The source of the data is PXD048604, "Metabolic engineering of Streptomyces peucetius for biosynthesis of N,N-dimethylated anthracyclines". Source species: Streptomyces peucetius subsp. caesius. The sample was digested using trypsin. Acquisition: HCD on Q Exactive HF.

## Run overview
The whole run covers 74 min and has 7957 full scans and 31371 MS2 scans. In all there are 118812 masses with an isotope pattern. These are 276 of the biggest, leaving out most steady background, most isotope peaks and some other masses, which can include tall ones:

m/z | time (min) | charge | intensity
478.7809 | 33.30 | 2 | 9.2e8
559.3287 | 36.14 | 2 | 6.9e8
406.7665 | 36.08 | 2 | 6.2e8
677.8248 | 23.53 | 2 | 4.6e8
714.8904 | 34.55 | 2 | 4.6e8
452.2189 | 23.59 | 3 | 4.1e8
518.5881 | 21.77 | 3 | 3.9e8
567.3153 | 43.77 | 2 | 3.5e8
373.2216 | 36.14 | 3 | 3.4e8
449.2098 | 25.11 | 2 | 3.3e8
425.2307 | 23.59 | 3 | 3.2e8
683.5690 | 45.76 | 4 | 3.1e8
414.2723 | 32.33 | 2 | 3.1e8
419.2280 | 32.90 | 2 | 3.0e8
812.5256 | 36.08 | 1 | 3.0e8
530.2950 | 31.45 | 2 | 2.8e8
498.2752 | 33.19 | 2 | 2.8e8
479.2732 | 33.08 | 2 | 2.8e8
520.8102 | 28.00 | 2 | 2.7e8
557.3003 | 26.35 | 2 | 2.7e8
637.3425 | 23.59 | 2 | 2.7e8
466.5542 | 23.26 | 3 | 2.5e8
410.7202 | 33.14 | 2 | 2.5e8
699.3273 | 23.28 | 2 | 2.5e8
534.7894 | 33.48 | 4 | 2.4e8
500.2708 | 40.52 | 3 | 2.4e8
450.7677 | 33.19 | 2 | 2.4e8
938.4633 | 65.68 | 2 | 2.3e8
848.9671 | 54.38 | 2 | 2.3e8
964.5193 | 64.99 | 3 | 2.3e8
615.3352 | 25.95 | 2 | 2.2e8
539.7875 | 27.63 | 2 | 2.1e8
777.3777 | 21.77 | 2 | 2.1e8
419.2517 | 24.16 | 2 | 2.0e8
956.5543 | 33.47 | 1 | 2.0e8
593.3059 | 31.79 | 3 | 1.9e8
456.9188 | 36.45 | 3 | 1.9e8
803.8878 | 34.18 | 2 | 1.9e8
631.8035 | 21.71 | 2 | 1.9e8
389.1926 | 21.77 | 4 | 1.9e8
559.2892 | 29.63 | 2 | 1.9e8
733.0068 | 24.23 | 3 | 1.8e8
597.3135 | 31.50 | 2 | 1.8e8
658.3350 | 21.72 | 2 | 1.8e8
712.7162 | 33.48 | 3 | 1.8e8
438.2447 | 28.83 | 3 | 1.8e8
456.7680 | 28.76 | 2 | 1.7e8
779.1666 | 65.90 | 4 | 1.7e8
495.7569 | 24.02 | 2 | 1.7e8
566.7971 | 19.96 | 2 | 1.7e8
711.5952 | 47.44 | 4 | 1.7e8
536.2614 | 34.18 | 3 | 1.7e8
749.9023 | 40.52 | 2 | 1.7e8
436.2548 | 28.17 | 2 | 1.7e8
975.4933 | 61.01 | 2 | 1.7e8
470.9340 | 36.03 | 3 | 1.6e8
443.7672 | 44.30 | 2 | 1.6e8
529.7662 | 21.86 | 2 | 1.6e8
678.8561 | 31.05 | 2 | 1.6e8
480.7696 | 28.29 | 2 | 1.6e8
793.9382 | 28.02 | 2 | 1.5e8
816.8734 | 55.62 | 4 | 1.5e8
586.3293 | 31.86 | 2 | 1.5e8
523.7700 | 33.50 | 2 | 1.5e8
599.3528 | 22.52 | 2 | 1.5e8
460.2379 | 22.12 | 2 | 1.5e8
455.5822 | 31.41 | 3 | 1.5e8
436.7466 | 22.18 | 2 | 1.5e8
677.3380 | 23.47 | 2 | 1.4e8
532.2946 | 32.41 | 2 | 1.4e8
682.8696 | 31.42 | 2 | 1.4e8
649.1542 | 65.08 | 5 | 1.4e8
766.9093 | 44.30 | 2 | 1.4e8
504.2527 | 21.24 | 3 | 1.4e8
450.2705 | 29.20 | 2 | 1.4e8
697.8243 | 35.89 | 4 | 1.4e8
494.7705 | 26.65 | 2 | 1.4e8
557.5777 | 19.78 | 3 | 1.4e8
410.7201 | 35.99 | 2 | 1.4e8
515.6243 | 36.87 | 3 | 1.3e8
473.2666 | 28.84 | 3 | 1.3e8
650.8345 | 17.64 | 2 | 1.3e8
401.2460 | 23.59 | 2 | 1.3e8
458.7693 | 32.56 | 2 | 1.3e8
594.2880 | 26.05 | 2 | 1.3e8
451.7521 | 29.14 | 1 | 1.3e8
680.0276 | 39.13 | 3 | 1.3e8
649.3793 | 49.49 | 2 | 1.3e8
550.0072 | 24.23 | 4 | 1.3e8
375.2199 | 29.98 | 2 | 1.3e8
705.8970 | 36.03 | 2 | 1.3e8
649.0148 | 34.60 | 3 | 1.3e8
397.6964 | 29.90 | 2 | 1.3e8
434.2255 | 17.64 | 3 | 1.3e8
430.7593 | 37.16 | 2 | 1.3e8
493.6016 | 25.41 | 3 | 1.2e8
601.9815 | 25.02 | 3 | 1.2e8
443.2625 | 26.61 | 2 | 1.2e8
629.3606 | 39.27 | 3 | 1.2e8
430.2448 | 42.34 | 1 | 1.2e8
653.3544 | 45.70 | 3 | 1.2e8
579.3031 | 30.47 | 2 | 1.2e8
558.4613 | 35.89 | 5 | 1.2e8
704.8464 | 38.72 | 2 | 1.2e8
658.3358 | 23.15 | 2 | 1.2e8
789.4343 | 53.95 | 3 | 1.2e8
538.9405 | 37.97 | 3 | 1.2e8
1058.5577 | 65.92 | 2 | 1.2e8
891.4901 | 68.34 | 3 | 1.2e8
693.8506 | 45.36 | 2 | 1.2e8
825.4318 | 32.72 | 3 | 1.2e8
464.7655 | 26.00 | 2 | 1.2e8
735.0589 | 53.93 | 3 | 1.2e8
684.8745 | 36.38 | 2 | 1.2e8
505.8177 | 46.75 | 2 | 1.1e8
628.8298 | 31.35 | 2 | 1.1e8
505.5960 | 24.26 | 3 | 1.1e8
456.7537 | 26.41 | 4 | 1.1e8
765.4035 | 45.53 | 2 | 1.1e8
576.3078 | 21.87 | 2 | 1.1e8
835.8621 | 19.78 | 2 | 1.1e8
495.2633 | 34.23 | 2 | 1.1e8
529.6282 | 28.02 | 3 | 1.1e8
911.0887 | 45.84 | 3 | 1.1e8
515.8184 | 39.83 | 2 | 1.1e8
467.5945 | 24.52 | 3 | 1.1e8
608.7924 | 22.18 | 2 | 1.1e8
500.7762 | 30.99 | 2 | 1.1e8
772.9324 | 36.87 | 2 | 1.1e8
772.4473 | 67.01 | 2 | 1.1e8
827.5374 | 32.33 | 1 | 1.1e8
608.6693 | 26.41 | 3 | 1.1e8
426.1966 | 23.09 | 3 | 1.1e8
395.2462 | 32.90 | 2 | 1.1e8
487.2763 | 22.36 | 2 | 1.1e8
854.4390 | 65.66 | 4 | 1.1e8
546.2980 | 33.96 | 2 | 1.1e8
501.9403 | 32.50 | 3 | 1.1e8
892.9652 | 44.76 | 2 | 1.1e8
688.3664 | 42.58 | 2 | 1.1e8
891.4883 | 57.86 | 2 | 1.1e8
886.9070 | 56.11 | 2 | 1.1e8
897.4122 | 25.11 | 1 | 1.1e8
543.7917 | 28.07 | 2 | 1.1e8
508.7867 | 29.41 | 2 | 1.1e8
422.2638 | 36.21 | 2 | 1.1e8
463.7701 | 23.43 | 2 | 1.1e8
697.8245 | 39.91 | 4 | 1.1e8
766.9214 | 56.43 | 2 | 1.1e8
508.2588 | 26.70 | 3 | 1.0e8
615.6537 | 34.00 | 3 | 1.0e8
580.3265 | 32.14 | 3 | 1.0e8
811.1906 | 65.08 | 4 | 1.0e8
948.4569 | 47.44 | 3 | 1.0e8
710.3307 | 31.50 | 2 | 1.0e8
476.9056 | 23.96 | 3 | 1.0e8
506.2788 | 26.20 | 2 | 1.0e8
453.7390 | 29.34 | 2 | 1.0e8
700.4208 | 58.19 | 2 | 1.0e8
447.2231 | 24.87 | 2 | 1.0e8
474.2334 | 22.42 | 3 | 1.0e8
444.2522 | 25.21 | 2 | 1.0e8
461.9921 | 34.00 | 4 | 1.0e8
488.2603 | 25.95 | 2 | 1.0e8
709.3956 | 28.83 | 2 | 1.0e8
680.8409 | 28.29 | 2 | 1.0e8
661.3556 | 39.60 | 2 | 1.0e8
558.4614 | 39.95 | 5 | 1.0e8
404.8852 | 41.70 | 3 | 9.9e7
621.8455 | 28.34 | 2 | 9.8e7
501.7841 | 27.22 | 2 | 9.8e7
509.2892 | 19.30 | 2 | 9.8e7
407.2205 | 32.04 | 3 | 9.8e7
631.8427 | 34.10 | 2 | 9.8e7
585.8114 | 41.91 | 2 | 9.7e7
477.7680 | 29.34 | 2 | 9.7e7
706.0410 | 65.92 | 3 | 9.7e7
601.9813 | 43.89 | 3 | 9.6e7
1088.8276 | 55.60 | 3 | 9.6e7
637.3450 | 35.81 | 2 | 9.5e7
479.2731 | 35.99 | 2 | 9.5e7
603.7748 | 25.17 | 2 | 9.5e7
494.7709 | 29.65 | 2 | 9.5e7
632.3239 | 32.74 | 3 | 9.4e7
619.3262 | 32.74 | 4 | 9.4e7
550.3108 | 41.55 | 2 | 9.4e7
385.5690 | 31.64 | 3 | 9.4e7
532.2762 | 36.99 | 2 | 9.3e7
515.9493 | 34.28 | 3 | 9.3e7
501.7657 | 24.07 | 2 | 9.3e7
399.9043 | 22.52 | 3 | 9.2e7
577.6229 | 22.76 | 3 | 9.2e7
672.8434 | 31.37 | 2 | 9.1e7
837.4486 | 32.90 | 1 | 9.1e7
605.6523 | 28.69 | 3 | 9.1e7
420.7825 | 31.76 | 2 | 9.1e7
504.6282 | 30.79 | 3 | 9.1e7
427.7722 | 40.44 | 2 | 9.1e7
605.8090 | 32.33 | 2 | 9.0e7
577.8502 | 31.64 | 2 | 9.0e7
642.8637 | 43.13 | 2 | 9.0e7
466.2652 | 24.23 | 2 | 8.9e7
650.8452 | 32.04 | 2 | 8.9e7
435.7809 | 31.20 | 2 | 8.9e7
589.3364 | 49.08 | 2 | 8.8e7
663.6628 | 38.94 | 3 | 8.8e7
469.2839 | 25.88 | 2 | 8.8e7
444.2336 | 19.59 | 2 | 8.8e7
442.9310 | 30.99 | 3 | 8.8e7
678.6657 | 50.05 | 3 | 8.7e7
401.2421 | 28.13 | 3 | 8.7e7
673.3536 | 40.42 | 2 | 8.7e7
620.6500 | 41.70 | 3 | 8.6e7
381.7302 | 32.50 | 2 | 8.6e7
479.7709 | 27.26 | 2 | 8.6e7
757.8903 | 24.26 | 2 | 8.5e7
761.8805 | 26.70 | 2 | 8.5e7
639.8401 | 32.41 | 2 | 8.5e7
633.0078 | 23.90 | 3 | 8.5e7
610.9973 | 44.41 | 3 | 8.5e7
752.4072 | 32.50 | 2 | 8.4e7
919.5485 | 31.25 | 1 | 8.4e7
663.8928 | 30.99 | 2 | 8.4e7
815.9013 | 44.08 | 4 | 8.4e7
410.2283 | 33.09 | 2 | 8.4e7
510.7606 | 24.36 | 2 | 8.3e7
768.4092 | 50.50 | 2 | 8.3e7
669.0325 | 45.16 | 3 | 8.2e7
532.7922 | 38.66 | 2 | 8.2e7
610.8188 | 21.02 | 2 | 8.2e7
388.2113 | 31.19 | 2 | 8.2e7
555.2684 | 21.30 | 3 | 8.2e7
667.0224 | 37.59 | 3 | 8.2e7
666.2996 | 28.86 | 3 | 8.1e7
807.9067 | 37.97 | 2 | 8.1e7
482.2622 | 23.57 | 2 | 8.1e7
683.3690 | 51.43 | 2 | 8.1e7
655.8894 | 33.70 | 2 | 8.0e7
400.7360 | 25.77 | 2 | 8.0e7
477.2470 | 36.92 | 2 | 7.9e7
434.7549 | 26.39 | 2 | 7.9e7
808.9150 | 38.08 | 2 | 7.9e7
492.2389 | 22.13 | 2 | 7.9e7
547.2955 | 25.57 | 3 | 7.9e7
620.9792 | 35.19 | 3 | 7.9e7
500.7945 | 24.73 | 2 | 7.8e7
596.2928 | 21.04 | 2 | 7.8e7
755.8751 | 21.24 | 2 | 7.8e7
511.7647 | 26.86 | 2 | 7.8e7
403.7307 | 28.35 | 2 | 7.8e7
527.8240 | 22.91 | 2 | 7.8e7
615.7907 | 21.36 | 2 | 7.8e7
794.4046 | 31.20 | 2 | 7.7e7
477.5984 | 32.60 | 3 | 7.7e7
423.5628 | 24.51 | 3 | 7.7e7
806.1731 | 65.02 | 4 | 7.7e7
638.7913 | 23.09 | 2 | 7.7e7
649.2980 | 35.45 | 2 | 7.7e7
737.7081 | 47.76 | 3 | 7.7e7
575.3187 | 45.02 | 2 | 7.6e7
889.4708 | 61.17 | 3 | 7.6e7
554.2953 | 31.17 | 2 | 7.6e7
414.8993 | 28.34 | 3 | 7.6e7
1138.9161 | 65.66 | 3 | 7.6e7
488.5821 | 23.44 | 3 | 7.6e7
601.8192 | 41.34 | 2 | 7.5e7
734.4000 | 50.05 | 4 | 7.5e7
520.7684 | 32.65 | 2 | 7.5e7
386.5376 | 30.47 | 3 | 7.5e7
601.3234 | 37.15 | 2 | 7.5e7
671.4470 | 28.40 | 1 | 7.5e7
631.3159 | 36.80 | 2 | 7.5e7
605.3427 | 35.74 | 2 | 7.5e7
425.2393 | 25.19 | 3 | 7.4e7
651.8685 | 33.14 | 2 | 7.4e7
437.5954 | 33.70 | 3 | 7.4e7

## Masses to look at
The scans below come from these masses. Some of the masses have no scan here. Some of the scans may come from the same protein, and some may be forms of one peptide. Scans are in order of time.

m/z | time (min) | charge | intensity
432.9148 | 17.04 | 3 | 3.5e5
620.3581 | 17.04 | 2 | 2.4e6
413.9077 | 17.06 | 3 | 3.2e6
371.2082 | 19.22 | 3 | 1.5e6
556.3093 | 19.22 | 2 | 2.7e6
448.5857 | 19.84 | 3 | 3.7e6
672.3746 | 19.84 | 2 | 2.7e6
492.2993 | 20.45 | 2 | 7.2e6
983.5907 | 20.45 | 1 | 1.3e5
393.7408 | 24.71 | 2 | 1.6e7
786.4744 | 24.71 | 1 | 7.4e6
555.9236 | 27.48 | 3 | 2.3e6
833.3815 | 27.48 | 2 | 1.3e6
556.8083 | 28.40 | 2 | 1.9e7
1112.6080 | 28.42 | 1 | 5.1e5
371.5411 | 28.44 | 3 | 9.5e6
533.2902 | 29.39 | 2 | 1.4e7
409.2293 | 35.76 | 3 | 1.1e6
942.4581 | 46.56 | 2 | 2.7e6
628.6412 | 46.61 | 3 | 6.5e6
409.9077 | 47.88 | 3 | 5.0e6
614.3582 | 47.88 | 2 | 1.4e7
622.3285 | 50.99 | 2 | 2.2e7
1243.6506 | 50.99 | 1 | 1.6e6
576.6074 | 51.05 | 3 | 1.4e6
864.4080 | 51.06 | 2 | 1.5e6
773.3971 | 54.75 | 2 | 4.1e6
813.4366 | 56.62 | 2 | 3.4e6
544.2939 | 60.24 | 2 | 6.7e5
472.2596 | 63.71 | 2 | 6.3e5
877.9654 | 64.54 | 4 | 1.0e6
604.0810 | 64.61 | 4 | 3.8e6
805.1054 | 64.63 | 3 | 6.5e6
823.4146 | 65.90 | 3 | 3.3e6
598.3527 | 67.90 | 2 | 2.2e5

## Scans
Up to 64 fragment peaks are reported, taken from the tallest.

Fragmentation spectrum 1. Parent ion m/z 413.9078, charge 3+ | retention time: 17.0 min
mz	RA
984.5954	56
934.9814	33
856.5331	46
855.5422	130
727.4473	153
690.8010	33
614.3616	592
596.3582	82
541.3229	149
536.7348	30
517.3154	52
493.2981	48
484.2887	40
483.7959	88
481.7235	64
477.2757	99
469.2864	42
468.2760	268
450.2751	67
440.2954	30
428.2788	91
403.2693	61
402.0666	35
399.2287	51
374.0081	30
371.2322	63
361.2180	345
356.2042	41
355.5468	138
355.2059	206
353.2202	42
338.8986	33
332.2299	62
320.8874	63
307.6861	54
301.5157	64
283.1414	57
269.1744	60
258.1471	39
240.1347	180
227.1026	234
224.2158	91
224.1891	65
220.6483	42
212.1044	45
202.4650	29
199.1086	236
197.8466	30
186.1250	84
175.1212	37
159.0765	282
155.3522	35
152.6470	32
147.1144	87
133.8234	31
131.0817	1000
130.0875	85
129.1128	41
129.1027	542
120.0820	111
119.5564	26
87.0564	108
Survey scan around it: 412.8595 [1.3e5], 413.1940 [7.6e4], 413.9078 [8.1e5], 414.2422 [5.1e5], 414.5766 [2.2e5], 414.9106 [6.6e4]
Rank 1: SAPEKIPNAGKK
Confidence: 99%
Other possibilities: none
From: Coproheme decarboxylase (chdC, A0ABY6IDR7)
Peak assignments: 147.1144: y1; 332.2299: y3; 403.2693: y4; 517.3154: y5; 614.3616: y6; 307.6861: y6^2+; 727.4473: y7; 855.5422: y8; 428.2788: y8^2+; 984.5954: y9; 541.3229: y10^2+; 361.2180: y10^3+; 159.0765: b2; 129.1027: y1-H2O; 130.0875: y1-NH3; 483.7959: y9-H2O^2+; 484.2887: y9-NH3^2+; 131.0817: a2; 186.1250: internal GK; 199.1086: internal PE-CO; 212.1044: internal PN; 227.1026: internal PE; 240.1347: internal EK-H2O; 258.1471: internal EK; 283.1414: internal PNA; 353.2202: internal EKI-H2O; 371.2322: internal EKI; 87.0564: imm. N

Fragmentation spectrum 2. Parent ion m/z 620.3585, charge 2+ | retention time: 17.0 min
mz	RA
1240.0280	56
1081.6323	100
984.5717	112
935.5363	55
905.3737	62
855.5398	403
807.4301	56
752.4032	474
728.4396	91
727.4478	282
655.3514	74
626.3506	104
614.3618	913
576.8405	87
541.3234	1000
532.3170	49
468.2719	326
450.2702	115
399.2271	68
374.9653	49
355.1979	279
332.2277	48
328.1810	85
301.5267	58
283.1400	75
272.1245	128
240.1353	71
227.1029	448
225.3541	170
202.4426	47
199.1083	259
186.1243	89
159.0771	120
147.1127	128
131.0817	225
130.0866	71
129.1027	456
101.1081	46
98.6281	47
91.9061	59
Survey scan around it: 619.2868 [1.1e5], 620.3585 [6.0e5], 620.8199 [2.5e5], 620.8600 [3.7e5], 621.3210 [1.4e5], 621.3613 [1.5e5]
Same neutral mass as scan 1, at another charge and at about the same time. Recurring here: that scan's b2, y1, y3, y6, y7, y8 and y10^2+.
Rank 1: SAPEKIPNAGKK
Confidence: 99%
Other possibilities: none
From: Coproheme decarboxylase (chdC, A0ABY6IDR7)
Peak assignments: 147.1127: y1; 332.2277: y3; 614.3618: y6; 727.4478: y7; 855.5398: y8; 984.5717: y9; 1081.6323: y10; 541.3234: y10^2+; 576.8405: y11^2+; 159.0771: b2; 626.3506: b6; 129.1027: y1-H2O; 130.0866: y1-NH3; 532.3170: y10-H2O^2+; 131.0817: a2; 186.1243: internal GK; 199.1083: internal PE-CO; 227.1029: internal PE; 283.1400: internal PNA; 355.1979: internal PEK; 101.1081: imm. K

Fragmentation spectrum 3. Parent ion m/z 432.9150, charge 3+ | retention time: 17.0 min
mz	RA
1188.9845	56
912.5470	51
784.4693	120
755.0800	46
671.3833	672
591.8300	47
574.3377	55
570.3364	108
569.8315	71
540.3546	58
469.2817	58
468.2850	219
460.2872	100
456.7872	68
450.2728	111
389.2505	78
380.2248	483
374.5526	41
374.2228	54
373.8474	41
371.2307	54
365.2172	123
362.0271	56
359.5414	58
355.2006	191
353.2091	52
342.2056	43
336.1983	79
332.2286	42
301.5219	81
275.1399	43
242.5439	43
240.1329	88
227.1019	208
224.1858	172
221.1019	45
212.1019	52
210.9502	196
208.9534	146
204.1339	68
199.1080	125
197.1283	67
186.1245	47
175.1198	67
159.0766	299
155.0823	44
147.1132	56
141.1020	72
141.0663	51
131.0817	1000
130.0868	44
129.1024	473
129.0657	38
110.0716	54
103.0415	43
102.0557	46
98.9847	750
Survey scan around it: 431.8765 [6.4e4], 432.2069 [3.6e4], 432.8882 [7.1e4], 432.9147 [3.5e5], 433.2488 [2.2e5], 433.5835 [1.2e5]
Relative to scan 2, the neutral mass is about 57.02 Da heavier. Shared peaks include scan 2's b2 and y1. Shifted by that mass, divided by the ion's charge: scan 2's y3 to 389.2505, y6 to 671.3833, y7 to 784.4693, y10^2+ to 569.8315.
Rank 1: SAPEKIPNAGK(cam)K
Confidence: 75%
Other possibilities: none
From: Coproheme decarboxylase (chdC, A0ABY6IDR7), if the peptide is right
Peak assignments: 147.1132: y1; 332.2286: y2; 389.2505: y3; 460.2872: y4; 574.3377: y5; 671.3833: y6; 336.1983: y6^2+; 784.4693: y7; 456.7872: y8^2+; 569.8315: y10^2+; 380.2248: y10^3+; 159.0766: b2; 129.1024: y1-H2O; 130.0868: y1-NH3; 141.0663: b2-H2O; 131.0817: a2; 355.2006: internal PEK; 371.2307: internal EKI; 468.2850: internal PEKI; 102.0557: imm. E

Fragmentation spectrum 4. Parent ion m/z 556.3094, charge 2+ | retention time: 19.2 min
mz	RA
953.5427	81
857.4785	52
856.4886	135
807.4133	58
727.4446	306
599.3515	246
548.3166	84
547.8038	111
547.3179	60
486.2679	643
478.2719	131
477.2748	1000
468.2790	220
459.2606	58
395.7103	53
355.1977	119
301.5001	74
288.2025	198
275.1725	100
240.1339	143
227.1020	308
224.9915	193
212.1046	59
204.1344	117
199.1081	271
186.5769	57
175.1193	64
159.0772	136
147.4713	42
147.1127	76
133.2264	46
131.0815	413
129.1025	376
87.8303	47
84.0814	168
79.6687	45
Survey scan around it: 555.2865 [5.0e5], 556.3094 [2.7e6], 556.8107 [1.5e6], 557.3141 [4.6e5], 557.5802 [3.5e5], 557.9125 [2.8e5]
Against scan 1, this peptide measures about 128.10 Da lighter. Shared peaks include scan 1's b2 and y1. Shifted by that mass: that scan's y3 to 204.1344 (y2 here), y4 to 275.1725 (y3 here), y6 to 486.2679 (y5 here), y7 to 599.3515 (y6 here), y8 to 727.4446 (y7 here).
Rank 1: SAPEKIPNAGK
Confidence: 99%
Other possibilities: none
From: Coproheme decarboxylase (chdC, A0ABY6IDR7)
Peak assignments: 147.1127: y1; 204.1344: y2; 275.1725: y3; 486.2679: y5; 599.3515: y6; 727.4446: y7; 856.4886: y8; 953.5427: y9; 477.2748: y9^2+; 159.0772: b2; 129.1025: y1-H2O; 131.0815: a2; 199.1081: internal PE-CO; 212.1046: internal PN; 227.1020: internal PE; 355.1977: internal PEK; 468.2790: internal PEKI; 84.0814: imm. K-NH3

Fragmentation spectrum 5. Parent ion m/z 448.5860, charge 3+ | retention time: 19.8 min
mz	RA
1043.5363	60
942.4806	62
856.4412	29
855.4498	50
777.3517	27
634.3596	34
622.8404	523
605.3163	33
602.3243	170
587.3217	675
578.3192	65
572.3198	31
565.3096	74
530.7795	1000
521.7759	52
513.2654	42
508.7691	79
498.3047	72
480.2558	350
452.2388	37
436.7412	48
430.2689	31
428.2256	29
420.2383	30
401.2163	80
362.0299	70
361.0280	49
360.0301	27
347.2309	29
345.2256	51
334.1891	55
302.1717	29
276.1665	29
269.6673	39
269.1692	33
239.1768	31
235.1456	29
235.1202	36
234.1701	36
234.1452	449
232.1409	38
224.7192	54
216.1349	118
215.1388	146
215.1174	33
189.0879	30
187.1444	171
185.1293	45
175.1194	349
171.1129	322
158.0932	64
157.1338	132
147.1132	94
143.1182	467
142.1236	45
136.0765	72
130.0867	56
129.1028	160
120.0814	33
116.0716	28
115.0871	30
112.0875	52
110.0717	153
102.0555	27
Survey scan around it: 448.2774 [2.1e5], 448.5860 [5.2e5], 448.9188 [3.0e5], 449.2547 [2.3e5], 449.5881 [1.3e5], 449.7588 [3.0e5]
Rank 1: VAITSNRPQTTR
Confidence: 99%
Other possibilities: none
Peak assignments: 175.1194: y1; 276.1665: y2; 602.3243: y5; 436.7412: y7^2+; 480.2558: y8^2+; 530.7795: y9^2+; 587.3217: y10^2+; 622.8404: y11^2+; 171.1129: b2; 420.2383: b8^2+; 158.0932: y1-NH3; 855.4498: y7-NH3; 428.2256: y7-NH3^2+; 942.4806: y8-NH3; 521.7759: y9-H2O^2+; 578.3192: y10-H2O^2+; 143.1182: a2; 157.1338: internal AI-CO; 185.1293: internal AI; 187.1444: internal IT-CO; 189.0879: internal TS; 215.1388: internal IT; 302.1717: internal ITS; 112.0875: imm. R-NH3

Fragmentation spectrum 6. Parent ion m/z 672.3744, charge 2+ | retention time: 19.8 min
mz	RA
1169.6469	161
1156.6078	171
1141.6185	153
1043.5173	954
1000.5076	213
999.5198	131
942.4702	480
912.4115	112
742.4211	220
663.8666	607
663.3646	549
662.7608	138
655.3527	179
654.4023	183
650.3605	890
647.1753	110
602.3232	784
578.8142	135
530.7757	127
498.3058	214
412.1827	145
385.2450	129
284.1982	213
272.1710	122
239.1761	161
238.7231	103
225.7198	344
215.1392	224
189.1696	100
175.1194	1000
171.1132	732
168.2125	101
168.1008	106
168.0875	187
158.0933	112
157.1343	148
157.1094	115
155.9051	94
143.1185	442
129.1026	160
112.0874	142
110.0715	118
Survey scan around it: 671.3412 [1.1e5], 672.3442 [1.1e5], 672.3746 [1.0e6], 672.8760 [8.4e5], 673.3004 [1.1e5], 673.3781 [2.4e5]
Same neutral mass as scan 5, in a different charge state and at about the same time. The peaks in common include that scan's b2, y1, y5 and y9^2+.
Rank 1: VAITSNRPQTTR
Confidence: 90%
Other possibilities: none
Peak assignments: 175.1194: y1; 602.3232: y5; 530.7757: y9^2+; 171.1132: b2; 284.1982: b3; 385.2450: b4; 742.4211: b7; 157.1094: y1-H2O; 158.0933: y1-NH3; 942.4702: y8-NH3; 1043.5173: y9-NH3; 1156.6078: y10-NH3; 578.8142: y10-NH3^2+; 143.1185: a2; 663.3646: prec-H2O^2+; 663.8666: prec-NH3^2+; 215.1392: internal IT; 112.0874: imm. R-NH3

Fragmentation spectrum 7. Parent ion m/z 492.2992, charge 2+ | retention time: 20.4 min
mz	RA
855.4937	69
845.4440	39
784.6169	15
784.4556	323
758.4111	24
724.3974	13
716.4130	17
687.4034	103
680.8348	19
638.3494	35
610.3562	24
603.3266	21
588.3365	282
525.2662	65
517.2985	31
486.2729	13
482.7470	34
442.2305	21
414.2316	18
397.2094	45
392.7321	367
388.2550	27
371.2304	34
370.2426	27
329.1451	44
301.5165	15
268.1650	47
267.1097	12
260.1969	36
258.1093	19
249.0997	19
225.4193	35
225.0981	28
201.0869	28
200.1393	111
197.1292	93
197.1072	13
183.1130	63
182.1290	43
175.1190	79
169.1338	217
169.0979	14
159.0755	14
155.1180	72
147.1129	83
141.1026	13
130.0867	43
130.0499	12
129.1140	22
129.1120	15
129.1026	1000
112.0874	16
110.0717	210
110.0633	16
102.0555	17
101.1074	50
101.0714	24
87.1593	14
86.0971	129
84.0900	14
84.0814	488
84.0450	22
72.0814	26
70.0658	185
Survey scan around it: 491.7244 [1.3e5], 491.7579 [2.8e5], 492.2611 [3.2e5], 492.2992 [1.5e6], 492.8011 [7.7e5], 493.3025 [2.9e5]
Rank 1: KAPVAEQLK
Confidence: 99%
Other possibilities: none
Peak assignments: 147.1129: y1; 260.1969: y2; 388.2550: y3; 517.2985: y4; 588.3365: y5; 687.4034: y6; 784.4556: y7; 392.7321: y7^2+; 855.4937: y8; 200.1393: b2; 724.3974: b7; 129.1026: y1-H2O; 130.0867: y1-NH3; 370.2426: y3-H2O; 371.2304: y3-NH3; 182.1290: b2-H2O; 183.1130: b2-NH3; 101.1074: a1; 268.1650: internal APV; 329.1451: internal AEQ; 397.2094: internal PVAE; 442.2305: internal AEQL; 525.2662: internal PVAEQ; 638.3494: internal PVAEQL; 70.0658: imm. P; 72.0814: imm. V; 84.0450: imm. E-H2O; 84.0814: imm. K-NH3; 86.0971: imm. L/I; 101.0714: imm. Q; 102.0555: imm. E

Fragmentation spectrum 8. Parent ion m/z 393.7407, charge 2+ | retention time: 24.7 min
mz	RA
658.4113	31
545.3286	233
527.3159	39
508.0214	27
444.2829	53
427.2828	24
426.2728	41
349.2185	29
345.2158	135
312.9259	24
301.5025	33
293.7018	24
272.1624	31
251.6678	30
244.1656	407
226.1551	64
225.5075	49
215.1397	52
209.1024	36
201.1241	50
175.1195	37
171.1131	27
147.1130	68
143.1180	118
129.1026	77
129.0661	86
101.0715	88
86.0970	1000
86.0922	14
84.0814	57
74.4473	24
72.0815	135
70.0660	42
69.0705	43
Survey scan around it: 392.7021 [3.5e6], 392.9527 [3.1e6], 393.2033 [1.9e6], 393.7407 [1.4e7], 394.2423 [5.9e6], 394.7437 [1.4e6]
Rank 1: AGITVTPK
Confidence: 99%
Other possibilities: none
Peak assignments: 147.1130: y1; 244.1656: y2; 345.2158: y3; 444.2829: y4; 545.3286: y5; 658.4113: y6; 129.0661: b2; 129.1026: y1-H2O; 226.1551: y2-H2O; 426.2728: y4-H2O; 527.3159: y5-H2O; 349.2185: y7-H2O^2+; 101.0715: a2; 143.1180: internal GI-CO; 171.1131: internal GI; 201.1241: internal TV; 215.1397: internal IT; 272.1624: internal GIT; 70.0660: imm. P; 72.0815: imm. V; 84.0814: imm. K-NH3; 86.0970: imm. L/I

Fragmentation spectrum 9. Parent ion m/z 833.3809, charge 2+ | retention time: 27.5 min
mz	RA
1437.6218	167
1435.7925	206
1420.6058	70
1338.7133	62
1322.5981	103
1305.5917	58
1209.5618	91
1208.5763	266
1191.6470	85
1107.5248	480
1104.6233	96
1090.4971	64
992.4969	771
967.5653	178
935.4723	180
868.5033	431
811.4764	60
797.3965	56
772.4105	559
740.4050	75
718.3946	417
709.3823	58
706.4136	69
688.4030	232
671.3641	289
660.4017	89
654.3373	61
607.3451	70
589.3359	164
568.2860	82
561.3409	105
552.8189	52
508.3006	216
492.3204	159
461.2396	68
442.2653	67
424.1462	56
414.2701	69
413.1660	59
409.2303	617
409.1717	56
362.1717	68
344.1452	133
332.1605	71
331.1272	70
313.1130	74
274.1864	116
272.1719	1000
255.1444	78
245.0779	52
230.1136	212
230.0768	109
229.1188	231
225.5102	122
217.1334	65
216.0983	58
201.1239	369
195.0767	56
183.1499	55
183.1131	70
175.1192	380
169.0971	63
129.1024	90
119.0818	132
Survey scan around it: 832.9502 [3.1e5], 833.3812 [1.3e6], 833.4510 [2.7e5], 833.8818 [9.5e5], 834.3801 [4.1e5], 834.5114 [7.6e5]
Rank 1: VEDNTDGYTYVHPR
Confidence: 99%
Other possibilities: none
Peak assignments: 175.1192: y1; 272.1719: y2; 409.2303: y3; 508.3006: y4; 671.3641: y5; 772.4105: y6; 935.4723: y7; 992.4969: y8; 1107.5248: y9; 1208.5763: y10; 229.1188: b2; 344.1452: b3; 255.1444: y2-NH3; 654.3373: y5-NH3; 1090.4971: y9-NH3; 1305.5917: y11-NH3; 1420.6058: y12-NH3; 201.1239: a2; 216.0983: internal NT; 230.0768: internal DN; 245.0779: internal ED; 313.1130: internal DNT-H2O; 331.1272: internal DNT

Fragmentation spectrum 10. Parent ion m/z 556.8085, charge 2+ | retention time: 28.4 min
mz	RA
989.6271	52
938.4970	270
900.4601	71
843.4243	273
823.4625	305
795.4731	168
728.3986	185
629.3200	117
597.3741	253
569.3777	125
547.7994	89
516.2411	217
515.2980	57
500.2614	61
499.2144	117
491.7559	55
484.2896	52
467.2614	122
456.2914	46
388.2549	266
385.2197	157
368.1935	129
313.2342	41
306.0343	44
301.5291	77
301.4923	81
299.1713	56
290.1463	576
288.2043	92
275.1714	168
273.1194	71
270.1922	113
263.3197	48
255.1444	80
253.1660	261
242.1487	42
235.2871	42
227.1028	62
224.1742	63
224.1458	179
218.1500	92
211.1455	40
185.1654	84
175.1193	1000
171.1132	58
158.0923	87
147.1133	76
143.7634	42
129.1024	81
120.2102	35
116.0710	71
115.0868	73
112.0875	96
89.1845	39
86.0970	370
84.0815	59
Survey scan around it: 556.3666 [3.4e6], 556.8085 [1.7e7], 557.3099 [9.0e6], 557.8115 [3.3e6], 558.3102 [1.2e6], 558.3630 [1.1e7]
Rank 1: LRDVLPEDR
Confidence: 99%
Other possibilities: none
From: Coproheme decarboxylase (chdC, A0ABY6IDR7)
Peak assignments: 175.1193: y1; 290.1463: y2; 516.2411: y4; 629.3200: y5; 728.3986: y6; 843.4243: y7; 500.2614: y8^2+; 270.1922: b2; 385.2197: b3; 484.2896: b4; 597.3741: b5; 823.4625: b7; 938.4970: b8; 158.0923: y1-NH3; 273.1194: y2-NH3; 499.2144: y4-NH3; 491.7559: y8-NH3^2+; 253.1660: b2-NH3; 368.1935: b3-NH3; 467.2614: b4-NH3; 456.2914: a4; 569.3777: a5; 795.4731: a7; 547.7994: prec-H2O^2+; 211.1455: internal LP; 227.1028: internal PE; 86.0970: imm. L/I; 112.0875: imm. R-NH3

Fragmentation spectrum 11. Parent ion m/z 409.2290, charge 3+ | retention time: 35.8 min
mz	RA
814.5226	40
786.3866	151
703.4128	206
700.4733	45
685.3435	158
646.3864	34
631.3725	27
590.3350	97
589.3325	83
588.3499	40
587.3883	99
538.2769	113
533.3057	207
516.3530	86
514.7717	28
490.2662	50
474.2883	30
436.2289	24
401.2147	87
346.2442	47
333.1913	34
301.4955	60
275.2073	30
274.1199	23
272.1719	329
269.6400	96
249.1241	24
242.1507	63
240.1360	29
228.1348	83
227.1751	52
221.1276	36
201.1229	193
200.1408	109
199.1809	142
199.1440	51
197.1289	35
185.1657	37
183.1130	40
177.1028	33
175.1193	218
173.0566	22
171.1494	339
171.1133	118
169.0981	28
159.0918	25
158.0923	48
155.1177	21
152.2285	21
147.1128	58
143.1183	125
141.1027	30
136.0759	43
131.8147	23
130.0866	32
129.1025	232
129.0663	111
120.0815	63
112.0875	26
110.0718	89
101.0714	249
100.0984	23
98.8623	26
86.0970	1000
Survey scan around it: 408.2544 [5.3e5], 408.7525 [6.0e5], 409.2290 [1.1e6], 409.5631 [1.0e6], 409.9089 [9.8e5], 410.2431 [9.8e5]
Rank 1: VVAGLTFHEPR
Confidence: 99%
Other possibilities: none
Peak assignments: 175.1193: y1; 272.1719: y2; 401.2147: y3; 538.2769: y4; 269.6400: y4^2+; 685.3435: y5; 786.3866: y6; 199.1440: b2; 158.0923: y1-NH3; 171.1494: a2; 143.1183: internal VA-CO; 171.1133: internal VA; 221.1276: internal TF-CO; 228.1348: internal VAG; 242.1507: internal AGL; 249.1241: internal TF; 86.0970: imm. L/I; 110.0718: imm. H; 112.0875: imm. R-NH3; 120.0815: imm. F
Apparently also in the isolation window: GAGDLNLAGIAKK (3+), giving 129.0663: b2; 147.1128: y1; 275.2073: y2; 346.2442: y3; 516.3530: y5; 587.3883: y6; 700.4733: y7

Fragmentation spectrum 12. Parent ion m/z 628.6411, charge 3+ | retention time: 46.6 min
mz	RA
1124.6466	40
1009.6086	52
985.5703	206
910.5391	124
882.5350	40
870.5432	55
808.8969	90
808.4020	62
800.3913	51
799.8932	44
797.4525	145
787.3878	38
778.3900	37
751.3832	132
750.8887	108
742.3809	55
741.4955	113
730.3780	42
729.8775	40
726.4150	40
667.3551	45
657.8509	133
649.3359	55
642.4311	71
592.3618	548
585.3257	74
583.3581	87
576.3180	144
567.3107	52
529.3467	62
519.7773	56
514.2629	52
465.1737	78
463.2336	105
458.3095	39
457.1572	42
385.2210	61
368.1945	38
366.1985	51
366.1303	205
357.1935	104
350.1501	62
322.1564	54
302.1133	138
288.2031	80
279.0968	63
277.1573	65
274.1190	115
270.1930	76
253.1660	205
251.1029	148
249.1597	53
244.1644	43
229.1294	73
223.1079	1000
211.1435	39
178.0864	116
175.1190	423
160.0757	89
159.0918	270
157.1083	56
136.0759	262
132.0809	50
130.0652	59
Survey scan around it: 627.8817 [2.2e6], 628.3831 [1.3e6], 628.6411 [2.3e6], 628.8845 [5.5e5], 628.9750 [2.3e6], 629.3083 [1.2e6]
Rank 1: SYDWYLLPDEDRRR
Confidence: 90%
Other possibilities: none
From: Coproheme decarboxylase (chdC, A0ABY6IDR7)
Peak assignments: 175.1190: y1; 244.1644: y3^2+; 366.1985: y5^2+; 585.3257: y9^2+; 251.1029: b2; 366.1303: b3; 157.1083: y1-H2O; 357.1935: y5-H2O^2+; 463.2336: y7-H2O^2+; 519.7773: y8-H2O^2+; 576.3180: y9-H2O^2+; 657.8509: y10-H2O^2+; 750.8887: y11-H2O^2+; 751.3832: y11-NH3^2+; 808.4020: y12-H2O^2+; 808.8969: y12-NH3^2+; 223.1079: a2; 211.1435: internal LP; 249.1597: internal YL-CO; 274.1190: internal DW-CO; 277.1573: internal YL; 279.0968: internal YD; 302.1133: internal DW; 322.1564: internal WY-CO; 350.1501: internal WY; 457.1572: internal PDED; 465.1737: internal YDW; 136.0759: imm. Y; 159.0918: imm. W

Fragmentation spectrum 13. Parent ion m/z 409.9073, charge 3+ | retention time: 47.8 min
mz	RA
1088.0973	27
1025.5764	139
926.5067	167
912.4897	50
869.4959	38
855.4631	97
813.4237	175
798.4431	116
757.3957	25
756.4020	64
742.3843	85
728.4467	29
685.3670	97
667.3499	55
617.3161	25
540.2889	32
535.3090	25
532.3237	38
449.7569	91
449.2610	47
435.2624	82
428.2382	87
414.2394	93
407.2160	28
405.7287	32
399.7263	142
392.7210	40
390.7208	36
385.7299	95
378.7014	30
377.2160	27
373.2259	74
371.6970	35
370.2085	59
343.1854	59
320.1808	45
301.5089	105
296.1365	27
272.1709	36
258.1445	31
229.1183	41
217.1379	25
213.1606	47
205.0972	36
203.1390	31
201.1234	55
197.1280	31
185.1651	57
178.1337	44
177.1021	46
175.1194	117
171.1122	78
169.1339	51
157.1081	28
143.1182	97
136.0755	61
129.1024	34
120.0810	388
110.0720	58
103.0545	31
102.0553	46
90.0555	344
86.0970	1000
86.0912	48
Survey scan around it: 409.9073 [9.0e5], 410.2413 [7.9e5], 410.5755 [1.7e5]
Rank 1: RKDVADLVAGLA
Confidence: 90%
Other possibilities: none
From: Coproheme decarboxylase (chdC, A0ABY6IDR7)
Peak assignments: 90.0555: y1; 203.1390: y2; 685.3670: b6; 343.1854: b6^2+; 798.4431: b7; 399.7263: b7^2+; 449.2610: b8^2+; 1025.5764: b10; 667.3499: b6-H2O; 390.7208: b7-H2O^2+; 86.0970: imm. L/I

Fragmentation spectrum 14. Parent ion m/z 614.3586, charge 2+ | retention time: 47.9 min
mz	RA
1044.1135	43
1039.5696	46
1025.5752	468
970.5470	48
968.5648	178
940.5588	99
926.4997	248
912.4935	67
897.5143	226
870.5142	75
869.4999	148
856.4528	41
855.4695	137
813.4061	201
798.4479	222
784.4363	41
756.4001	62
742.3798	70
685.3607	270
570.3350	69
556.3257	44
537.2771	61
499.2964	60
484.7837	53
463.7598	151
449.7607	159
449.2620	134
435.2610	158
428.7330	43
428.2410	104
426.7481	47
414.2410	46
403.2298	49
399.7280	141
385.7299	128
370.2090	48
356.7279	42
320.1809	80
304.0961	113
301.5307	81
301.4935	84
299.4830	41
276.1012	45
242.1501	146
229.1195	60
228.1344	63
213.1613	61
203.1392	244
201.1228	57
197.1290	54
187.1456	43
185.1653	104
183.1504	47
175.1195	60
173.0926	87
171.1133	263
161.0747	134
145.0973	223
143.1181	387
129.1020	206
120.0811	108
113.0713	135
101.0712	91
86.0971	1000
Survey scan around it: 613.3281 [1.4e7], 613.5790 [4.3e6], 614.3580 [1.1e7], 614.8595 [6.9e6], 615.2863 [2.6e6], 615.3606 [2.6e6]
The same neutral mass as scan 13, in a different charge state and at about the same time. Recurring here: scan 13's b6, b7, b7^2+, b8^2+, b10 and y2.
Rank 1: RKDVADLVAGLA
Confidence: 99%
Other possibilities: none
From: Coproheme decarboxylase (chdC, A0ABY6IDR7)
Peak assignments: 203.1392: y2; 499.2964: b4; 570.3350: b5; 685.3607: b6; 798.4479: b7; 399.7280: b7^2+; 897.5143: b8; 449.2620: b8^2+; 968.5648: b9; 484.7837: b9^2+; 1025.5752: b10; 242.1501: y3-H2O; 940.5588: a9; 228.1344: internal VAG; 86.0971: imm. L/I

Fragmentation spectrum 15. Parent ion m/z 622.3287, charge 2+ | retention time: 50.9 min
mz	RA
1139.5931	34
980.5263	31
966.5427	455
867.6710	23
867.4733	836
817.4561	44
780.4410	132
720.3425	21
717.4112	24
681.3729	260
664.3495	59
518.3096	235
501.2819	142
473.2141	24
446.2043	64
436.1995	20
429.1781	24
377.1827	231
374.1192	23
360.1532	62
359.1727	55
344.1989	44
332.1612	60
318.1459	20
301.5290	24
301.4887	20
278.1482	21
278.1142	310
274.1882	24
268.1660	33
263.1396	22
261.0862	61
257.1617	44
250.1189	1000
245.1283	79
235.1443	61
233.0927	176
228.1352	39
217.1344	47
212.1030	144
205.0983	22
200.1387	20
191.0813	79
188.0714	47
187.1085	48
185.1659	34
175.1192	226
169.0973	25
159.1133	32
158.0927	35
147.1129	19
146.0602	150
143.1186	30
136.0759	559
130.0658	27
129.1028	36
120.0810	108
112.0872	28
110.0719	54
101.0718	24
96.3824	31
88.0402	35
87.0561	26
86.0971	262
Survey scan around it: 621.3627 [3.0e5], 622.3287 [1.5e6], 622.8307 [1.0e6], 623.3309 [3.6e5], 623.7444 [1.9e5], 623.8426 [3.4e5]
Rank 1: NYVSVYPFVR
Confidence: 99%
Other possibilities: none
From: Coproheme decarboxylase (chdC, A0ABY6IDR7)
Peak assignments: 175.1192: y1; 274.1882: y2; 518.3096: y4; 681.3729: y5; 780.4410: y6; 867.4733: y7; 966.5427: y8; 278.1142: b2; 377.1827: b3; 158.0927: y1-NH3; 257.1617: y2-NH3; 501.2819: y4-NH3; 664.3495: y5-NH3; 261.0862: b2-NH3; 359.1727: b3-H2O; 360.1532: b3-NH3; 446.2043: b4-H2O; 87.0561: a1; 250.1189: a2; 159.1133: internal VS-CO; 169.0973: internal VS-H2O; 187.1085: internal VS; 217.1344: internal PF-CO; 235.1443: internal YV-CO; 245.1283: internal PF; 263.1396: internal YV; 344.1989: internal PFV; 112.0872: imm. R-NH3; 120.0810: imm. F; 136.0759: imm. Y

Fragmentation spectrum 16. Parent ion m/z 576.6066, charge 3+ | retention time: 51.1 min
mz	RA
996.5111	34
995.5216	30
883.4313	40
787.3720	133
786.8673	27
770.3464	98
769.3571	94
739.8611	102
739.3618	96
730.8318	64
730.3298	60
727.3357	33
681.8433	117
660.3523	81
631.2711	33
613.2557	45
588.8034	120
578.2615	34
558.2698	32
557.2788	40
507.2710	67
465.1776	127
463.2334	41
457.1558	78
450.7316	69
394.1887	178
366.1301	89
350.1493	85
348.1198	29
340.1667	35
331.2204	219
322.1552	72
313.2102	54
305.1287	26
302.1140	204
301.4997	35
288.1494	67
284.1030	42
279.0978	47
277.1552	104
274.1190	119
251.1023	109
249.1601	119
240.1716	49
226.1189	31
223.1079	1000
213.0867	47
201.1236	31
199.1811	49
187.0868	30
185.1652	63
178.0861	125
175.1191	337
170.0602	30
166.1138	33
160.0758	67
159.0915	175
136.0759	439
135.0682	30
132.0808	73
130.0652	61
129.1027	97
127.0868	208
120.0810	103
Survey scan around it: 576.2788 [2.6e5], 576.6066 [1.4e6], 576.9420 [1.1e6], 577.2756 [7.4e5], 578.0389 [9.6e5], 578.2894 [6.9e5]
Against scan 12, this peptide measures about 156.10 Da lighter. Recurring here: scan 12's b2, b3 and y1. Moved by the same mass, divided by the ion's charge: that scan's y3^2+ to 166.1138 (y2^2+ here), y5^2+ to 288.1494 (y4^2+ here), y9^2+ to 507.2710 (y8^2+ here).
Rank 1: SYDWYLLPDEDRR
Confidence: 99%
Other possibilities: none
From: Coproheme decarboxylase (chdC, A0ABY6IDR7)
Peak assignments: 175.1191: y1; 331.2204: y2; 166.1138: y2^2+; 288.1494: y4^2+; 787.3720: y6; 394.1887: y6^2+; 450.7316: y7^2+; 507.2710: y8^2+; 588.8034: y9^2+; 681.8433: y10^2+; 739.3618: y11^2+; 251.1023: b2; 366.1301: b3; 313.2102: y2-H2O; 557.2788: y4-H2O; 558.2698: y4-NH3; 769.3571: y6-H2O; 770.3464: y6-NH3; 883.4313: y7-NH3; 995.5216: y8-H2O; 996.5111: y8-NH3; 348.1198: b3-H2O; 223.1079: a2; 213.0867: internal PD; 249.1601: internal YL-CO; 274.1190: internal DW-CO; 277.1552: internal YL; 279.0978: internal YD; 302.1140: internal DW; 322.1552: internal WY-CO; 350.1493: internal WY; 457.1558: internal PDED; 463.2334: internal WYL; 465.1776: internal YDW; 578.2615: internal DWYL; 613.2557: internal PDEDR; 136.0759: imm. Y; 159.0915: imm. W; 739.8611: y11^2+ 13C

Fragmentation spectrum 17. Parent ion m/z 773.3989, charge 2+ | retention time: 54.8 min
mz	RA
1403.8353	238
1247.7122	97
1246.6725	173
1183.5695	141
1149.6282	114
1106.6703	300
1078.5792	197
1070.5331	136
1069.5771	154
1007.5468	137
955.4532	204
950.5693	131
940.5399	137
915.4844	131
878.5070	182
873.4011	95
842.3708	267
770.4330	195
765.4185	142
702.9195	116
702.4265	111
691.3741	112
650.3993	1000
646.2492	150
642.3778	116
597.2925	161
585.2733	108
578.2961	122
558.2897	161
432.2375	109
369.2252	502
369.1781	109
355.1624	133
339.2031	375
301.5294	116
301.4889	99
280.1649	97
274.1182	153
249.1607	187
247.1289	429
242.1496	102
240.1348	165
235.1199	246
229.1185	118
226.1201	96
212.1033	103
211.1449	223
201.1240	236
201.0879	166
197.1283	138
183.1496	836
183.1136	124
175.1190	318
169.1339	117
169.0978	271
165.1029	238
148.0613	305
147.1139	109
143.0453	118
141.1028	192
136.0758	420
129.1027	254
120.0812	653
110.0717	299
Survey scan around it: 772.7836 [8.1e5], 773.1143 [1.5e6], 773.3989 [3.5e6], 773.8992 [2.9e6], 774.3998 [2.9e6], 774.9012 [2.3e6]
Rank 1: unknown
Several fragments fit a peptide of similar m/z: RFQPIQVAEPSLPHTIEILK (3+), giving 147.1139: y1; 432.2375: b3; 770.4330: b6; 940.5399: b8; 950.5693: y8; 1069.5771: b9

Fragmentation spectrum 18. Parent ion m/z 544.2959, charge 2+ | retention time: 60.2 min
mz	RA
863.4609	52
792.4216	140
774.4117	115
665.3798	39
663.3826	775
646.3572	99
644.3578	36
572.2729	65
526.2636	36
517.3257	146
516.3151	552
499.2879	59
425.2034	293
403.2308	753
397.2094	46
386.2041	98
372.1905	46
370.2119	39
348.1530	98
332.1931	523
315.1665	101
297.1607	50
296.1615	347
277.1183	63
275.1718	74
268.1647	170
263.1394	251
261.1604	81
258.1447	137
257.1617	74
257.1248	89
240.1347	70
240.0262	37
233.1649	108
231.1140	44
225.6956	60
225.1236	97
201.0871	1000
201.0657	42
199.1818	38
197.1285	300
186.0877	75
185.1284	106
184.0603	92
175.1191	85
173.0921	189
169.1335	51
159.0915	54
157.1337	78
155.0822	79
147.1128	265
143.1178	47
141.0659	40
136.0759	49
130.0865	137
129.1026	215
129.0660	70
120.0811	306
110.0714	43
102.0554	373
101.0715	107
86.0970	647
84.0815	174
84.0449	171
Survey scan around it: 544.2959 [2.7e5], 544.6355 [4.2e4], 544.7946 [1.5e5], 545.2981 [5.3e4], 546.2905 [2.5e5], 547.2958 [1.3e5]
Rank 1: (pyro)-QLAEFLAGQK
Confidence: 99%
Other possibilities: none
Peak assignments: 147.1128: y1; 275.1718: y2; 332.1931: y3; 403.2308: y4; 516.3151: y5; 663.3826: y6; 792.4216: y7; 863.4609: y8; 225.1236: b2; 296.1615: b3; 425.2034: b4; 572.2729: b5; 129.1026: y1-H2O; 130.0865: y1-NH3; 257.1617: y2-H2O; 258.1447: y2-NH3; 315.1665: y3-NH3; 386.2041: y4-NH3; 499.2879: y5-NH3; 646.3572: y6-NH3; 774.4117: y7-H2O; 84.0449: a1; 197.1285: a2; 268.1647: a3; 397.2094: a4; 129.0660: internal AG; 157.1337: internal LA-CO; 173.0921: internal AE-CO; 185.1284: internal LA; 186.0877: internal GQ; 201.0871: internal AE; 233.1649: internal FL-CO; 257.1248: internal AGQ; 261.1604: internal FL; 277.1183: internal EF; 348.1530: internal AEF; 370.2119: internal LAGQ; 84.0815: imm. K-NH3; 86.0970: imm. L/I; 101.0715: imm. Q; 102.0554: imm. E; 120.0811: imm. F

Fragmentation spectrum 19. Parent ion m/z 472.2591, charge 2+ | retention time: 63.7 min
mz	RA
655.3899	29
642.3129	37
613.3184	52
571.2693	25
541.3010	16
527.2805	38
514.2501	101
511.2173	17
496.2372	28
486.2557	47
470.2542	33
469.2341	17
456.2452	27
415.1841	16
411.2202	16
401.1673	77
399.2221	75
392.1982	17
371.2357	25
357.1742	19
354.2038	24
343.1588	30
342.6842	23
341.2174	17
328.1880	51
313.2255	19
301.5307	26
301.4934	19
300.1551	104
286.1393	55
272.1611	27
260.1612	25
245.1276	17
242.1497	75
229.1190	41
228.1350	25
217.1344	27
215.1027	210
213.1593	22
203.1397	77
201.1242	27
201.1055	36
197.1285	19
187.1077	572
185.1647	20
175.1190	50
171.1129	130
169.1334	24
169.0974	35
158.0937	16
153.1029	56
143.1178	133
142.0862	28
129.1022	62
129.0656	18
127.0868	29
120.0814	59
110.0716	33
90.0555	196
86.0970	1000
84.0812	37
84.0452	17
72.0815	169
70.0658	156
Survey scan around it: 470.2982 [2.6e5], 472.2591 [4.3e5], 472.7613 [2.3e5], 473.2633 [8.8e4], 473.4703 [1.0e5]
Relative to scan 13, the neutral mass is about 284.20 Da lighter. Recurring here: scan 13's y1 and y2. Moved by the same mass: scan 13's b6 to 401.1673 (b4 here), b7 to 514.2501 (b5 here).
Rank 1: DVADLVAGLA
Confidence: 99%
Other possibilities: none
From: Coproheme decarboxylase (chdC, A0ABY6IDR7)
Peak assignments: 90.0555: y1; 203.1397: y2; 260.1612: y3; 215.1027: b2; 286.1393: b3; 401.1673: b4; 514.2501: b5; 613.3184: b6; 242.1497: y3-H2O; 496.2372: b5-H2O; 187.1077: a2; 486.2557: a5; 129.0656: internal AG; 143.1178: internal VA-CO; 171.1129: internal VA; 185.1647: internal LV-CO; 201.1242: internal DL-CO; 213.1593: internal LV; 228.1350: internal VAG; 229.1190: internal DL; 300.1551: internal ADL; 328.1880: internal DLV; 341.2174: internal LVAG; 399.2221: internal VADL; 72.0815: imm. V; 86.0970: imm. L/I

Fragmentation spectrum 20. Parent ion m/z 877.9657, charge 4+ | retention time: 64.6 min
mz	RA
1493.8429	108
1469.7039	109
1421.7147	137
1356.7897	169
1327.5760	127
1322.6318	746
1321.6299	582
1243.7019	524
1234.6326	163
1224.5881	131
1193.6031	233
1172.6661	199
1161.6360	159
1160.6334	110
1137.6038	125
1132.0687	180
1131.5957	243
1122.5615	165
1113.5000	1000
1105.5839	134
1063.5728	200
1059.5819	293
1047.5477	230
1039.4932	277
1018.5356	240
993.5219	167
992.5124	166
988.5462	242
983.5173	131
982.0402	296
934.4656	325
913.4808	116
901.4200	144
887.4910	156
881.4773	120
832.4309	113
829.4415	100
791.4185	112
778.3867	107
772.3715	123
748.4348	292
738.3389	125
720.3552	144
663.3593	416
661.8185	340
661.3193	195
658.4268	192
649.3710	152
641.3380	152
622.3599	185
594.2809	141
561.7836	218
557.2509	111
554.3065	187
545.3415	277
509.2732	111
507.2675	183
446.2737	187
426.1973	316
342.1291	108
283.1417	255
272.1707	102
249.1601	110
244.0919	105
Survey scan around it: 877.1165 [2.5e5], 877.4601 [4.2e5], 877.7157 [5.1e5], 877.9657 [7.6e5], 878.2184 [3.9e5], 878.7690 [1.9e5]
Rank 1: KKSQIDEYLEFYGGAGVQHIALATNDIVATVR selected as M+2
Confidence: 99%
Other possibilities: none
Peak assignments: 446.2737: y4; 545.3415: y5; 658.4268: y6; 887.4910: y8; 988.5462: y9; 1059.5819: y10; 1172.6661: y11; 1243.7019: y12; 622.3599: y12^2+; 1356.7897: y13; 1493.8429: y14; 982.0402: y20^2+; 1063.5728: y21^2+; 829.4415: b7; 992.5124: b8; 1105.5839: b9; 1234.6326: b10; 934.4656: b17-H2O^2+; 993.5219: b8 13C

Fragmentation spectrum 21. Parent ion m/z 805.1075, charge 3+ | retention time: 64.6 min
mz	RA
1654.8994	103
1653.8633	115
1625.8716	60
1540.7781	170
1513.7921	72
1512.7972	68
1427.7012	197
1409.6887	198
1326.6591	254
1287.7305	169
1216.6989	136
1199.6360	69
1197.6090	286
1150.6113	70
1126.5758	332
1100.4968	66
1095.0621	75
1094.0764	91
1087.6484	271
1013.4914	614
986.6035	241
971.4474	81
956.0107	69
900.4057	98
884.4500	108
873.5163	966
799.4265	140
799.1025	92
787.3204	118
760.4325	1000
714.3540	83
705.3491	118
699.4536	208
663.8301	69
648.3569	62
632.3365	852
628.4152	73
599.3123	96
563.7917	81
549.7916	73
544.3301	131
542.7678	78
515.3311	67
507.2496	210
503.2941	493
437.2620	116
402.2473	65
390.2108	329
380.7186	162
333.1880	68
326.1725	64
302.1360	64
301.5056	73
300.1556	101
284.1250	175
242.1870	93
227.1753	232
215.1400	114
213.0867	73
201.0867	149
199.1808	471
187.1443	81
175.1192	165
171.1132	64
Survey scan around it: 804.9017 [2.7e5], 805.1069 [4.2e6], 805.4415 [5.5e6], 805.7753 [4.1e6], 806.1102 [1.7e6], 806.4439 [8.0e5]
Rank 1: IIEDREQEIAETIIKELGGTR
Confidence: 99%
Other possibilities: none
Peak assignments: 175.1192: y1; 333.1880: y3; 390.2108: y4; 503.2941: y5; 632.3365: y6; 760.4325: y7; 380.7186: y7^2+; 873.5163: y8; 437.2620: y8^2+; 986.6035: y9; 1087.6484: y10; 544.3301: y10^2+; 1216.6989: y11; 1287.7305: y12; 1094.0764: y19^2+; 1150.6113: y20^2+; 227.1753: b2; 884.4500: b7; 1013.4914: b8; 507.2496: b8^2+; 1126.5758: b9; 563.7917: b9^2+; 1197.6090: b10; 599.3123: b10^2+; 1326.6591: b11; 663.8301: b11^2+; 1427.7012: b12; 714.3540: b12^2+; 1540.7781: b13; 1653.8633: b14; 956.0107: b16^2+; 1409.6887: b12-H2O; 705.3491: b12-H2O^2+; 199.1808: a2; 1512.7972: a13; 1625.8716: a14; 799.1025: prec-H2O^3+; 799.4265: prec-NH3^3+; 171.1132: internal LG; 187.1443: internal TI-CO; 201.0867: internal AE; 215.1400: internal TI; 242.1870: internal IK; 284.1250: internal AET-H2O; 300.1556: internal ELG; 302.1360: internal AET; 1513.7921: a13 13C

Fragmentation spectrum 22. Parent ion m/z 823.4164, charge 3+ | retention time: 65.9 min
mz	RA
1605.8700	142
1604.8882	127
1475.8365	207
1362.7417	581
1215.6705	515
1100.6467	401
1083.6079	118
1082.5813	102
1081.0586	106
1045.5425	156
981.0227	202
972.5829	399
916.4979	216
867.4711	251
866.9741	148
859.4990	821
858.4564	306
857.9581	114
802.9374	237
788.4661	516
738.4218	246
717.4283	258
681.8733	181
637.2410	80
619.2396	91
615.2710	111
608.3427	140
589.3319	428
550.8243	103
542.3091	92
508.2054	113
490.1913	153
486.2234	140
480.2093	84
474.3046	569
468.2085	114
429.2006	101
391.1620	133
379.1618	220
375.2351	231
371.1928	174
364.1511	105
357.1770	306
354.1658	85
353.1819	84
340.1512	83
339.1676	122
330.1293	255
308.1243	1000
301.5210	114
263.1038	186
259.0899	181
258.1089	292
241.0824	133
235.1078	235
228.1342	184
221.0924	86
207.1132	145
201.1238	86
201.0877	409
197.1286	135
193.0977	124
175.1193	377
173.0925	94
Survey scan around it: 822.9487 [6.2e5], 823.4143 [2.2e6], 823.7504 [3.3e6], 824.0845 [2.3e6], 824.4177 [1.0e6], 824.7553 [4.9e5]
Rank 1: SGYAEEVQELFDQLAAKDVTVR
Confidence: 99%
Other possibilities: none
From: Coproheme decarboxylase (chdC, A0ABY6IDR7)
Peak assignments: 175.1193: y1; 375.2351: y3; 474.3046: y4; 589.3319: y5; 717.4283: y6; 788.4661: y7; 859.4990: y8; 972.5829: y9; 1100.6467: y10; 550.8243: y10^2+; 1215.6705: y11; 608.3427: y11^2+; 1362.7417: y12; 681.8733: y12^2+; 1475.8365: y13; 738.4218: y13^2+; 1604.8882: y14; 802.9374: y14^2+; 866.9741: y15^2+; 916.4979: y16^2+; 981.0227: y17^2+; 1045.5425: y18^2+; 1081.0586: y19^2+; 308.1243: b3; 379.1618: b4; 508.2054: b5; 637.2410: b6; 1083.6079: y10-NH3; 542.3091: y10-NH3^2+; 857.9581: y15-H2O^2+; 858.4564: y15-NH3^2+; 490.1913: b5-H2O; 619.2396: b6-H2O; 480.2093: a5; 173.0925: internal AE-CO; 193.0977: internal GY-CO; 201.0877: internal AE; 201.1238: internal VT; 207.1132: internal YA-CO; 221.0924: internal GY; 228.1342: internal VQ; 235.1078: internal YA; 258.1089: internal QE; 263.1038: internal FD; 330.1293: internal AEE; 339.1676: internal EVQ-H2O; 353.1819: internal QEL-H2O; 357.1770: internal EVQ; 364.1511: internal YAE; 371.1928: internal QEL; 391.1620: internal FDQ; 429.2006: internal AEEV; 486.2234: internal EEVQ; 867.4711: y15^2+ 13C

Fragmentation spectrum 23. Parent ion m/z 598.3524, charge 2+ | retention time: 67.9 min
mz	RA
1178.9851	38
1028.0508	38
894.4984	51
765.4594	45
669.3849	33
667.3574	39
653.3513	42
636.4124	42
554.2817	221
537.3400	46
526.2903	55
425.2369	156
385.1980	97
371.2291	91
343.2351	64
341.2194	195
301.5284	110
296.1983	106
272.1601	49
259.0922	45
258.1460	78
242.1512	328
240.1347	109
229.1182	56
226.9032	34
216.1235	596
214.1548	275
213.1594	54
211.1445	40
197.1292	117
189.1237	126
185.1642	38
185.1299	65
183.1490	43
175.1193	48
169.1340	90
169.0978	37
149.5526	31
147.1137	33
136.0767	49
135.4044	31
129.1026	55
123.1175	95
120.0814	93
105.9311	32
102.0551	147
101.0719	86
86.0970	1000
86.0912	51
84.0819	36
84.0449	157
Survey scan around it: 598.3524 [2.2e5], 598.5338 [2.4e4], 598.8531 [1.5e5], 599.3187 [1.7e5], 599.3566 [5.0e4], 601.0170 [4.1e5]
Rank 1: (cam)-ALVPVVEELLG
Confidence: 70%
Other possibilities: none
Peak assignments: 189.1237: y2; 242.1512: b2; 341.2194: b3; 537.3400: b5; 636.4124: b6; 765.4594: b7; 894.4984: b8; 101.0719: a1; 214.1548: a2; 296.1983: internal VPV; 554.2817: internal PVVEE; 84.0449: imm. E-H2O; 86.0970: imm. L/I; 102.0551: imm. E

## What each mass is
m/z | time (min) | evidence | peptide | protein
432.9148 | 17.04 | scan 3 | SAPEKIPNAGK(cam)K (uncertain) | chdC, if the peptide is right
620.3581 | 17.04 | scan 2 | SAPEKIPNAGKK | chdC
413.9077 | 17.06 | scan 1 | SAPEKIPNAGKK | chdC
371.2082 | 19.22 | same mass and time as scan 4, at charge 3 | SAPEKIPNAGK | chdC
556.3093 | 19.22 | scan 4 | SAPEKIPNAGK | chdC
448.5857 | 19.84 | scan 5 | VAITSNRPQTTR | -
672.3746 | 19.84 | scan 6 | VAITSNRPQTTR | -
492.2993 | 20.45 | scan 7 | KAPVAEQLK | -
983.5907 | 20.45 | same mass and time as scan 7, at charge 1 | KAPVAEQLK | -
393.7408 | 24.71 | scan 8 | AGITVTPK | -
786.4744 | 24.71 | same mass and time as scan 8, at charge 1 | AGITVTPK | -
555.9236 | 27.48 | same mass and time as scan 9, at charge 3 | VEDNTDGYTYVHPR | -
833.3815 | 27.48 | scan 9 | VEDNTDGYTYVHPR | -
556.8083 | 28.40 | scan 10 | LRDVLPEDR | chdC
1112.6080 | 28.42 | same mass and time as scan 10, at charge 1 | LRDVLPEDR | chdC
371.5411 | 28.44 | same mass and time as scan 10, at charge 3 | LRDVLPEDR | chdC
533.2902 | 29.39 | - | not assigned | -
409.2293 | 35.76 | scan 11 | VVAGLTFHEPR | -
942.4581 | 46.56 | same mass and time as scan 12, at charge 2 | SYDWYLLPDEDRRR | chdC
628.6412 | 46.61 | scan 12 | SYDWYLLPDEDRRR | chdC
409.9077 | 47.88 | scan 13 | RKDVADLVAGLA | chdC
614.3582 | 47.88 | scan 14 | RKDVADLVAGLA | chdC
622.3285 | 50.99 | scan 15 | NYVSVYPFVR | chdC
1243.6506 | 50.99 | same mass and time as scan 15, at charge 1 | NYVSVYPFVR | chdC
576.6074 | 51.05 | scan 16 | SYDWYLLPDEDRR | chdC
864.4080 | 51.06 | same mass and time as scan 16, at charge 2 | SYDWYLLPDEDRR | chdC
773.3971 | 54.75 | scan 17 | not assigned | -
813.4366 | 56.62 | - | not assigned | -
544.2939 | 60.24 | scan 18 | (pyro)-QLAEFLAGQK | -
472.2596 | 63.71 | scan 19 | DVADLVAGLA | chdC
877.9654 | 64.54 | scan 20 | KKSQIDEYLEFYGGAGVQHIALATNDIVATVR selected as M+2 | -
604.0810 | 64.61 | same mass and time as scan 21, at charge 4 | IIEDREQEIAETIIKELGGTR | -
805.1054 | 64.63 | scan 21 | IIEDREQEIAETIIKELGGTR | -
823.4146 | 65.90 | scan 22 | SGYAEEVQELFDQLAAKDVTVR | chdC
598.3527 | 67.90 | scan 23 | (cam)-ALVPVVEELLG (uncertain) | -

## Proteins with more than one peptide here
- Scans 1, 2, 4, 10, 12, 13, 14, 15, 16, 19 and 22: 9 peptides of Coproheme decarboxylase (chdC, A0ABY6IDR7). These scans cover residues 2-13, 31-61, 134-157 and 226-237 of its 237 residues. Scan 3 may belong here too.